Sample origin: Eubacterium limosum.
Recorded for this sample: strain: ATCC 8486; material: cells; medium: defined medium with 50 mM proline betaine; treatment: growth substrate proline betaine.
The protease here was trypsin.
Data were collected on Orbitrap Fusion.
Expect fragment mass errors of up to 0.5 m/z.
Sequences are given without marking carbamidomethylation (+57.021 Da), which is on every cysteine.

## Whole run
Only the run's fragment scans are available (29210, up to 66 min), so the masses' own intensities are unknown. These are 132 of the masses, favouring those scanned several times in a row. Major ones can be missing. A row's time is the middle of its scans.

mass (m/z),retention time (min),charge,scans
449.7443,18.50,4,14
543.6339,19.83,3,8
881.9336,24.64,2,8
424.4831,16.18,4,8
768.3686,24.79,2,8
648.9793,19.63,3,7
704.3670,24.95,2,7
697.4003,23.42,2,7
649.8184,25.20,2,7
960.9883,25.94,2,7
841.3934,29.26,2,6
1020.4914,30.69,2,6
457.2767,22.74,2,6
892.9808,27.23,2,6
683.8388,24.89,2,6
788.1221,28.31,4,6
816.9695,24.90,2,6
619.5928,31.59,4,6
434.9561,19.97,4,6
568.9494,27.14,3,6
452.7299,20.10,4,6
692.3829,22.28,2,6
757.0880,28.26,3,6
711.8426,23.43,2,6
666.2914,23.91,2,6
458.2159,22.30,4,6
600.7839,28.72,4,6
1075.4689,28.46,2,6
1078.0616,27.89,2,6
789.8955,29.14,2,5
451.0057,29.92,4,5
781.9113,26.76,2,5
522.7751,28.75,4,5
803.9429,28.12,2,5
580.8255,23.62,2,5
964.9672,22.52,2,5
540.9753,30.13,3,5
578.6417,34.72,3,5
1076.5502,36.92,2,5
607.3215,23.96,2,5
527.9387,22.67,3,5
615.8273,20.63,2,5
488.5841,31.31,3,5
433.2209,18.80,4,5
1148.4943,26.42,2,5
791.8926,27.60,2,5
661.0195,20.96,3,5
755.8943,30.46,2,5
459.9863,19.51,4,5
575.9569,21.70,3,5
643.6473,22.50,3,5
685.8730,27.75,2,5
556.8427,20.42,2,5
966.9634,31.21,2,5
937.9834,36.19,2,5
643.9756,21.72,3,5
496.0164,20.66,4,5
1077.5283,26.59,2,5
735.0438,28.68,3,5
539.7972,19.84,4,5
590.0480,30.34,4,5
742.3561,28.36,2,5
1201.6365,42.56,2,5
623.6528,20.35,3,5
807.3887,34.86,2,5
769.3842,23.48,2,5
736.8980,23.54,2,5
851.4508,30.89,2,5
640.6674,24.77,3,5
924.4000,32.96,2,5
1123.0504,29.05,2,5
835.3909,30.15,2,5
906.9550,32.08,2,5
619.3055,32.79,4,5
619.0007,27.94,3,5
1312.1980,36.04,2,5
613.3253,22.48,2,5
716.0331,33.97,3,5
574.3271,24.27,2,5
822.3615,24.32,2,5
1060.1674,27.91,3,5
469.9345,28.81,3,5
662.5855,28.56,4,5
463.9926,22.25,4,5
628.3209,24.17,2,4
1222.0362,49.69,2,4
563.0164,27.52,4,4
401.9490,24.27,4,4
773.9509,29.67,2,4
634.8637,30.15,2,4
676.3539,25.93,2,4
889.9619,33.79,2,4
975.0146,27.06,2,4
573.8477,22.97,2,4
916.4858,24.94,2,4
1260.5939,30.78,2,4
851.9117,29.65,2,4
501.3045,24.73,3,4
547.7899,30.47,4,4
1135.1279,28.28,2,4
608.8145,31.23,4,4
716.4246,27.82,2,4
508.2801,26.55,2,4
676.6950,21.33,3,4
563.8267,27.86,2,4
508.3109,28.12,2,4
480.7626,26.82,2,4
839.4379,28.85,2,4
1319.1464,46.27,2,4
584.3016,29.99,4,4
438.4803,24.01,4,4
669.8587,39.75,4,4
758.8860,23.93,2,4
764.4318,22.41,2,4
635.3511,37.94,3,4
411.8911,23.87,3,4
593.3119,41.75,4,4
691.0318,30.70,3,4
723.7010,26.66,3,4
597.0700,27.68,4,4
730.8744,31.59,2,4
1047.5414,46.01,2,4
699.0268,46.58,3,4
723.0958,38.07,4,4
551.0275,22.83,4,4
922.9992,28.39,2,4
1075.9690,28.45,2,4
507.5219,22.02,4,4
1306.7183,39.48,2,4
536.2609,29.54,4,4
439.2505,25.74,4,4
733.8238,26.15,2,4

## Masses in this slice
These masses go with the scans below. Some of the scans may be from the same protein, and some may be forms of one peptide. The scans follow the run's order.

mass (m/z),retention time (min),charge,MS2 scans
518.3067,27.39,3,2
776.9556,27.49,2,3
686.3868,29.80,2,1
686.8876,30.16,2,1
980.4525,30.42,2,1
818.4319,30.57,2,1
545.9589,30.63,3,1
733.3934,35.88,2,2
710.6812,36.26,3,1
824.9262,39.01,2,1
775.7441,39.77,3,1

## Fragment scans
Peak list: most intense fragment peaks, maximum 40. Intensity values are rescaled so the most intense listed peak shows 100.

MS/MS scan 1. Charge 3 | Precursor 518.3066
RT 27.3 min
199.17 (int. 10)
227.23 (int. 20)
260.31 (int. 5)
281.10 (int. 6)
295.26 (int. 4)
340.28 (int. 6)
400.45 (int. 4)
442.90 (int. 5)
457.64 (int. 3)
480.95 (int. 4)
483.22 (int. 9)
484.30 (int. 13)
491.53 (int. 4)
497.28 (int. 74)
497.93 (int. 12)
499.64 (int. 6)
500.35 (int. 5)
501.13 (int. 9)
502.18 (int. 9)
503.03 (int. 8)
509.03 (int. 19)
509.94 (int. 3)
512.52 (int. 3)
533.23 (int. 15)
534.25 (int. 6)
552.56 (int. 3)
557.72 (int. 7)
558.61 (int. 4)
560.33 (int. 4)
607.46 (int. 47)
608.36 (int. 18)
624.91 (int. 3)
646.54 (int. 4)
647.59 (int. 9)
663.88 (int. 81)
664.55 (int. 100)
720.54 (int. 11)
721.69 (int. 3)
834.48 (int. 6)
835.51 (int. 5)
Assigned peaks:
- y(2), 260.31
- y(7)^2, 400.45
- y(8)^2, 457.64
- y(9)^2, 501.13
- y(10)^2, 557.72
- y(11)^2, 607.46
- y(12)^2, 663.88
- y(13)^2, 720.54
- b(2), 227.23
- b(3), 340.28
- b(5), 552.56
- b(9)^2, 484.30
- b(10)^2, 533.23
- b(12)^2, 647.59
- a(2), 199.17
Likeliest peptide: ILIVLSDGRPNDIK, 0.99
Protein: Nitric oxide reductase activation-like protein (PTZ04_16990, A0ABT5USU7)

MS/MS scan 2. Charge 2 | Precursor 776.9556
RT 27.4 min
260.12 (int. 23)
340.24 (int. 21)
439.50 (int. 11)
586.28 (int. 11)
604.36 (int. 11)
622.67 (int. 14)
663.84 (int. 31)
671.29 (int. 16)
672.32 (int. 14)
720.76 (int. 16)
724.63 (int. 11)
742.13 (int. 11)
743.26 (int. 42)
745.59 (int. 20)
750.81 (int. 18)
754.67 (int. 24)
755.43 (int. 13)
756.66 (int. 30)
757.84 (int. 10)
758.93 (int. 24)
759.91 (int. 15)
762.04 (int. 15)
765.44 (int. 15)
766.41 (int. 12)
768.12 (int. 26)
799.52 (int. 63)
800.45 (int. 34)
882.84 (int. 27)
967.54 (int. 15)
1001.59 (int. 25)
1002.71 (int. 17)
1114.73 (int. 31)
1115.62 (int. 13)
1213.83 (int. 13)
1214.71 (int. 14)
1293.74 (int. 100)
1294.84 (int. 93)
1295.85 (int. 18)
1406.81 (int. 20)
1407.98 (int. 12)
The same neutral mass as scan 1, at another charge and at about the same time. Shared peaks include that scan's b(3), y(2), y(12)^2 and y(13)^2.
Assigned peaks:
- y(2), 260.12
- y(5), 586.28
- y(7), 799.52
- y(9), 1001.59
- y(10), 1114.73
- y(11), 1213.83
- y(12)^2, 663.84
- y(13)^2, 720.76
- b(3), 340.24
- b(4), 439.50
- b(7), 754.67
- b(9), 967.54
- b(12), 1293.74
- b(13), 1406.81
- precursor-18^2, 768.12
- y(7) isotope, 800.45
- y(9) isotope, 1002.71
- y(10) isotope, 1115.62
- b(12) isotope, 1294.84
- b(13) isotope, 1407.98
Likeliest peptide: ILIVLSDGRPNDIK, 0.99
Protein: Nitric oxide reductase activation-like protein (PTZ04_16990, A0ABT5USU7)

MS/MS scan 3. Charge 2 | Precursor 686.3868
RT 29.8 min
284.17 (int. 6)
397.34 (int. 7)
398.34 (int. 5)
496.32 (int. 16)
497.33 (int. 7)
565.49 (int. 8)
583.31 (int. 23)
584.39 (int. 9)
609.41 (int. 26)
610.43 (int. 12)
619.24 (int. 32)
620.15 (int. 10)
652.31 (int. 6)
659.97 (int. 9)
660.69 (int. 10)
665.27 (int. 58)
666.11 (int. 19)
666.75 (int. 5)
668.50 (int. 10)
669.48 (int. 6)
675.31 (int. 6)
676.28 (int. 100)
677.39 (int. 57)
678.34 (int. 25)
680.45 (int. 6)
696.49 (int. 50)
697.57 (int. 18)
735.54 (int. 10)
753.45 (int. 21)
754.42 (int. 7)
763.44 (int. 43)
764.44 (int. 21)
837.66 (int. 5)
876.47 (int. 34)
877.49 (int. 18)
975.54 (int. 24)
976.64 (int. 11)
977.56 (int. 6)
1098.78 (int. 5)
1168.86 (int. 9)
Assigned peaks:
- y(6), 619.24
- y(7), 676.28
- y(8), 763.44
- y(9), 876.47
- y(10), 975.54
- b(3), 284.17
- b(4), 397.34
- b(5), 496.32
- b(6), 609.41
- b(7), 696.49
- b(8), 753.45
- b(8)-18, 735.54
- a(7), 668.50
- b(5) isotope, 497.33
- b(6) isotope, 610.43
- y(6) isotope, 620.15
- b(7) isotope, 697.57
- b(8) isotope, 754.42
- y(8) isotope, 764.44
- y(9) isotope, 877.49
- y(10) isotope, 976.64
Likeliest peptide: GILIVISGPSCAGK, 0.99
Protein: Guanylate kinase (gmk, A0AAC9QUD7)

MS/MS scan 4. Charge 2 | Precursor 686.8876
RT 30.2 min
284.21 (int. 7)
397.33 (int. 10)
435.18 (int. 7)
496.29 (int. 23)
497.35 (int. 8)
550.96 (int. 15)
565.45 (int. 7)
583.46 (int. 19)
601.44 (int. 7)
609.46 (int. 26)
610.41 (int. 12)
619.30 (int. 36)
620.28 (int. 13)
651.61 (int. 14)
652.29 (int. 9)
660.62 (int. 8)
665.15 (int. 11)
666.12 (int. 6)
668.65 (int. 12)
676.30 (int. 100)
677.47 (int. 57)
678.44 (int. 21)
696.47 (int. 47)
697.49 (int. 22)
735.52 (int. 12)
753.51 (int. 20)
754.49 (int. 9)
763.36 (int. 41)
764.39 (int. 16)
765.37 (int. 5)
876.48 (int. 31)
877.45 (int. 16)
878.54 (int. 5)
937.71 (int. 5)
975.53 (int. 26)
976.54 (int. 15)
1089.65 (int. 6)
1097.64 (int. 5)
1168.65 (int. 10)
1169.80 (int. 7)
Assigned peaks:
- y(4), 435.18
- y(6), 619.30
- y(7), 676.30
- y(8), 763.36
- y(9), 876.48
- y(10), 975.53
- b(3), 284.21
- b(4), 397.33
- b(5), 496.29
- b(6), 609.46
- b(7), 696.47
- b(8), 753.51
- b(10), 937.71
- b(11), 1097.64
- b(12), 1168.65
- b(8)-18, 735.52
- b(5) isotope, 497.35
- b(6) isotope, 610.41
- y(6) isotope, 620.28
- b(7) isotope, 697.49
- b(8) isotope, 754.49
- y(8) isotope, 764.39
- y(9) isotope, 877.45
- y(10) isotope, 976.54
- b(12) isotope, 1169.80
Likeliest peptide: GILIVISGPSCAGK picked at isotope +1, 0.99
Protein: Guanylate kinase (gmk, A0AAC9QUD7)

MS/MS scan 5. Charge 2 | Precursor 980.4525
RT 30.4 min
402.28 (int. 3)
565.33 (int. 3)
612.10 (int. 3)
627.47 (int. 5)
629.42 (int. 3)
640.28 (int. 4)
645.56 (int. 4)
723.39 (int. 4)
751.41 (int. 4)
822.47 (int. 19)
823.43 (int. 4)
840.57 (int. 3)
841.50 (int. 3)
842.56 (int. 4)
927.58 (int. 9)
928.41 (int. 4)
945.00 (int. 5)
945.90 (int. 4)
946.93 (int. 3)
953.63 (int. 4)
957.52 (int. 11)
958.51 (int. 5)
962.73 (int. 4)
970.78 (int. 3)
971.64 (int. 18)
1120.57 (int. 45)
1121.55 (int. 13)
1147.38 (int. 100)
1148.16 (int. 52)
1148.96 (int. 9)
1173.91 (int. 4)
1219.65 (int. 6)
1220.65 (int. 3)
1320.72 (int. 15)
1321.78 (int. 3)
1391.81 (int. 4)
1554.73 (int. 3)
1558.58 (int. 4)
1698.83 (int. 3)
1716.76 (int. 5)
Assigned peaks:
- y(4), 402.28
- y(5), 565.33
- y(8), 957.52
- y(9), 1120.57
- y(10), 1219.65
- y(11), 1320.72
- y(12), 1391.81
- y(13), 1554.73
- b(5), 640.28
- b(7), 840.57
- b(14), 1716.76
- b(6)-18, 723.39
- b(7)-18, 822.47
- b(14)-18, 1698.83
- precursor-18^2, 971.64
- y(8) isotope, 958.51
- y(9) isotope, 1121.55
- y(10) isotope, 1220.65
- y(11) isotope, 1321.78
Likeliest peptide: YLEYATVYDNYYGTPK, 0.99
Protein: Guanylate kinase (gmk, A0AAC9QUD7)

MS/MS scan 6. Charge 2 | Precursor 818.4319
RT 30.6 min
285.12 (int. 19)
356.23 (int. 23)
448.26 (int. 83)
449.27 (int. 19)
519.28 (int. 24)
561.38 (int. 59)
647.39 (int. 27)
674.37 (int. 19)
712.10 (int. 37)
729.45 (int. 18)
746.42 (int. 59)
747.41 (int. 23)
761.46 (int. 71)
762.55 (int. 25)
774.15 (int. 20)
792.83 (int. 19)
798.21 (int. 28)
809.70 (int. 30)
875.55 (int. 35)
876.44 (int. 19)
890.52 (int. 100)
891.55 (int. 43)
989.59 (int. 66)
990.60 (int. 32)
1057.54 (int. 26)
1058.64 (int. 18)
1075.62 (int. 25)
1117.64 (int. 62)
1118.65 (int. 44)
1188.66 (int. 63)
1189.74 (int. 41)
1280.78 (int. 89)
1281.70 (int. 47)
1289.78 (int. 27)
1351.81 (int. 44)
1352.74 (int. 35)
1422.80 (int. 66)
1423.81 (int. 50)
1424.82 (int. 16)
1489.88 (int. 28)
Assigned peaks:
- y(4), 448.26
- y(5), 561.38
- y(6), 674.37
- y(7), 761.46
- y(8), 890.52
- y(9), 989.59
- y(10), 1117.64
- y(11), 1280.78
- y(12), 1351.81
- y(13), 1422.80
- y(13)^2, 712.10
- b(3), 285.12
- b(4), 356.23
- b(5), 519.28
- b(6), 647.39
- b(7), 746.42
- b(8), 875.55
- b(10), 1075.62
- b(11), 1188.66
- b(12), 1289.78
- b(14), 1489.88
- b(7)-17, 729.45
- b(10)-18, 1057.54
- precursor-18^2, 809.70
- y(4) isotope, 449.27
- b(7) isotope, 747.41
- y(7) isotope, 762.55
- b(8) isotope, 876.44
- y(8) isotope, 891.55
- y(9) isotope, 990.60
- b(10)-18 isotope, 1058.64
- y(10) isotope, 1118.65
- b(11) isotope, 1189.74
- y(11) isotope, 1281.70
- y(12) isotope, 1352.74
- y(13) isotope, 1423.81
Likeliest peptide: NVAAYQVESIITAEK, 0.99
Protein: Guanylate kinase (gmk, A0AAC9QUD7)

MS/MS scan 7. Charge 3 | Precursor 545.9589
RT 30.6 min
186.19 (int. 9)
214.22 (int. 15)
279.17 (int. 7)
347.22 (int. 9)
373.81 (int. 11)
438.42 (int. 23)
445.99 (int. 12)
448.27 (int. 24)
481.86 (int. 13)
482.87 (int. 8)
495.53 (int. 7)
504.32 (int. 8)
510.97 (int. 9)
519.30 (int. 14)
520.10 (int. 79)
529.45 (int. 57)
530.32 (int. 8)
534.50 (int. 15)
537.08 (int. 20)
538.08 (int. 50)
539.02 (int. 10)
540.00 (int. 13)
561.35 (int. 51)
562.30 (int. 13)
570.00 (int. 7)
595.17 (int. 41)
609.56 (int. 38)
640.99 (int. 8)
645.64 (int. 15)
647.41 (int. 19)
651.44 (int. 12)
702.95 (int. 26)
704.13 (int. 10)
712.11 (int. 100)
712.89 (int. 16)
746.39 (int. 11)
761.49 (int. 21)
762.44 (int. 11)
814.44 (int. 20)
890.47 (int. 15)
Same neutral mass as scan 6, at another charge and at about the same time. The peaks in common include scan 6's b(5), b(6), b(7), y(4), y(5), y(8) and y(13)^2.
Assigned peaks:
- y(3), 347.22
- y(4), 448.27
- y(5), 561.35
- y(8), 890.47
- y(8)^2, 445.99
- y(9)^2, 495.53
- y(11)^2, 640.99
- y(13)^2, 712.11
- b(2), 214.22
- b(5), 519.30
- b(6), 647.41
- b(7), 746.39
- b(7)^2, 373.81
- b(8)^2, 438.42
- b(9)^2, 481.86
- b(10)^2, 538.08
- b(11)^2, 595.17
- b(12)^2, 645.64
- y(13)-18^2, 702.95
- b(10)-18^2, 529.45
- a(2), 186.19
- y(7) or y(14)^2, 761.49
- precursor-18^3, 540.00
- y(5) isotope, 562.30
Likeliest peptide: NVAAYQVESIITAEK, 0.99
Protein: Guanylate kinase (gmk, A0AAC9QUD7)

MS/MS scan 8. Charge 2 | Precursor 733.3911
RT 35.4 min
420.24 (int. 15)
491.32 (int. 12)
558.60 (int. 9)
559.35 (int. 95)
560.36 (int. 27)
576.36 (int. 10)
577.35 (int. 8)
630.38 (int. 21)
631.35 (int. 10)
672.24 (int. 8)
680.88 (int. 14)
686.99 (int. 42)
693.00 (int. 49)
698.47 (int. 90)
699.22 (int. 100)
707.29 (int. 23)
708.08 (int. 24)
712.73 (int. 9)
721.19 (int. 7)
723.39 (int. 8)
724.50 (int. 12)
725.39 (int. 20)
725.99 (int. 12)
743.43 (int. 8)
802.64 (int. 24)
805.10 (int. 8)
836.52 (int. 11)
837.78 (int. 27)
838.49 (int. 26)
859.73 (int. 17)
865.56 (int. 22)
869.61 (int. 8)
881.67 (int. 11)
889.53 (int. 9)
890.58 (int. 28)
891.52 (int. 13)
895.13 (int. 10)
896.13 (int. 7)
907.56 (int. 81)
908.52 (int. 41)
Assigned peaks:
- y(5), 559.35
- y(6), 630.38
- y(7), 743.43
- y(8), 890.58
- b(5), 576.36
- b(6), 723.39
- b(7), 836.52
- b(8), 907.56
- b(8)-18, 889.53
- precursor-18^2, 724.50
- y(5) isotope, 560.36
- y(6) isotope, 631.35
- y(8) isotope, 891.52
- b(8) isotope, 908.52
Likeliest peptide: EGIYIFIAPPSMK, 0.90
Protein: Guanylate kinase (gmk, A0AAC9QUD7)

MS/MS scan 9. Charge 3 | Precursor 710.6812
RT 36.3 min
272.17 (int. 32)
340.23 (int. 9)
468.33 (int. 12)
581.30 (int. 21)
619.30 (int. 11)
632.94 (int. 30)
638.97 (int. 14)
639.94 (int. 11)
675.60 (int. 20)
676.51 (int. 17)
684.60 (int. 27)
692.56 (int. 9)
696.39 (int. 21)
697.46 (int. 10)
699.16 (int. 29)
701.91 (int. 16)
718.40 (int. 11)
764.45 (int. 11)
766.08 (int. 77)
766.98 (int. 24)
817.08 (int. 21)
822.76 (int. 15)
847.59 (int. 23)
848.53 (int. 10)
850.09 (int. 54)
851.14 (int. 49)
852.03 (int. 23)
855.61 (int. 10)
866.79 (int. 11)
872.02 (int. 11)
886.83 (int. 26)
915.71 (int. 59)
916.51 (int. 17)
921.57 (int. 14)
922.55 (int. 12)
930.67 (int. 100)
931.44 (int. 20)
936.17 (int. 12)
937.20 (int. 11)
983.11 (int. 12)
Assigned peaks: no ion series assigned
Likeliest peptide: no confident match

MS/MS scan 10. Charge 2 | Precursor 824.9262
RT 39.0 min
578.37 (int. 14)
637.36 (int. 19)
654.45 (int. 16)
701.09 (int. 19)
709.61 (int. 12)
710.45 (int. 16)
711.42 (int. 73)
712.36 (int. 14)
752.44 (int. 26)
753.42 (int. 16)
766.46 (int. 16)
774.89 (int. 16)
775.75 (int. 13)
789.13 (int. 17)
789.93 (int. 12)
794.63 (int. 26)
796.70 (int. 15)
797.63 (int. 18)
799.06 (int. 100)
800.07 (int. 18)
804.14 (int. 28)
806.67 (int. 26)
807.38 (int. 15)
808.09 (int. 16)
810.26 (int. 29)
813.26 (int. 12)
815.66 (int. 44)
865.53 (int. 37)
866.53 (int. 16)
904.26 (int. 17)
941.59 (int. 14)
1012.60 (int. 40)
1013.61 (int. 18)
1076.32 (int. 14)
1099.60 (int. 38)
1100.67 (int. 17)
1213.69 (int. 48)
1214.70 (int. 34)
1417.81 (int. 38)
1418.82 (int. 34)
Assigned peaks:
- y(5), 637.36
- y(6), 752.44
- y(7), 865.53
- y(8), 1012.60
- y(9), 1099.60
- y(10), 1213.69
- y(12), 1417.81
- y(12)^2, 709.61
- y(13)^2, 774.89
- precursor-18^2, 815.66
- y(6) isotope, 753.42
- y(7) isotope, 866.53
- y(8) isotope, 1013.61
- y(9) isotope, 1100.67
- y(10) isotope, 1214.70
- y(12) isotope, 1418.82
Likeliest peptide: VMGFNSFLDYTILK picked at isotope +1, 0.99
Protein: Nitric oxide reductase activation-like protein (PTZ04_16990, A0ABT5USU7)

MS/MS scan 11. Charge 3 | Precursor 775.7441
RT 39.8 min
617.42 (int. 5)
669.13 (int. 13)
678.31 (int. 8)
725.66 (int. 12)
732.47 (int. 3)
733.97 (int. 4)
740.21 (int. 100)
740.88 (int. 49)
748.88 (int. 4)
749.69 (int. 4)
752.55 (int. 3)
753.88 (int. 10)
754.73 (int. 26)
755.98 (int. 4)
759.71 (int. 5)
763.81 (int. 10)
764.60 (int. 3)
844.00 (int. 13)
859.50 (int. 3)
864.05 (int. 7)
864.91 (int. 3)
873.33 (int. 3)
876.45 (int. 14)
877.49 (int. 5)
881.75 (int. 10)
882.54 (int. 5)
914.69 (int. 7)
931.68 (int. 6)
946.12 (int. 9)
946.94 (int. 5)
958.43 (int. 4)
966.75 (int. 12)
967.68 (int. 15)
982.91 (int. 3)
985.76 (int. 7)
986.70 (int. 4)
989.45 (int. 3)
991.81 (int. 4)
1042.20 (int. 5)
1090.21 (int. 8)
Assigned peaks:
- y(6), 617.42
- y(7), 732.47
- y(9), 876.45
- y(10), 989.45
- y(19)^2, 991.81
- y(20)^2, 1042.20
- b(12)^2, 669.13
- b(13)^2, 725.66
- b(14)^2, 753.88
- y(9)-17, 859.50
- b(19)-18^2, 967.68
- y(9) isotope, 877.49
Likeliest peptide: IETPALENIELLLGSDGGENLK, 0.90
Protein: Histidine--tRNA ligase (hisS, A0ABT5USL3)

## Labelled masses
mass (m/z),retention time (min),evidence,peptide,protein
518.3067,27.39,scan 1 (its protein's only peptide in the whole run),ILIVLSDGRPNDIK,Nitric oxide reductase activation-like protein (A0ABT5USU7) (rests on one peptide)
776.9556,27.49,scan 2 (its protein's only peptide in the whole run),ILIVLSDGRPNDIK,Nitric oxide reductase activation-like protein (A0ABT5USU7) (rests on one peptide)
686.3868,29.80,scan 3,GILIVISGPSCAGK,gmk
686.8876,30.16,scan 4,GILIVISGPSCAGK picked at isotope +1,gmk
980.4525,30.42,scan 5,YLEYATVYDNYYGTPK,gmk
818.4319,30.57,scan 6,NVAAYQVESIITAEK,gmk
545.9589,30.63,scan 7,NVAAYQVESIITAEK,gmk
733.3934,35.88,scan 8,EGIYIFIAPPSMK,gmk
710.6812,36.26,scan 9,unknown,-
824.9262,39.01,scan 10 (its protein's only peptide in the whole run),VMGFNSFLDYTILK picked at isotope +1,Nitric oxide reductase activation-like protein (A0ABT5USU7) (rests on one peptide)
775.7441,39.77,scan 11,IETPALENIELLLGSDGGENLK,hisS

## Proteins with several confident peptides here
- Scans 1, 2 and 10: 2 peptides of Nitric oxide reductase activation-like protein (PTZ04_16990, A0ABT5USU7). These scans cover residues 438-451 and 497-510 of its 591 residues.
- Scans 3, 4, 5, 6, 7 and 8: 4 peptides of Guanylate kinase (gmk, A0AAC9QUD7). These scans cover residues 13-26, 78-93, 124-136 and 180-194 of its 210 residues.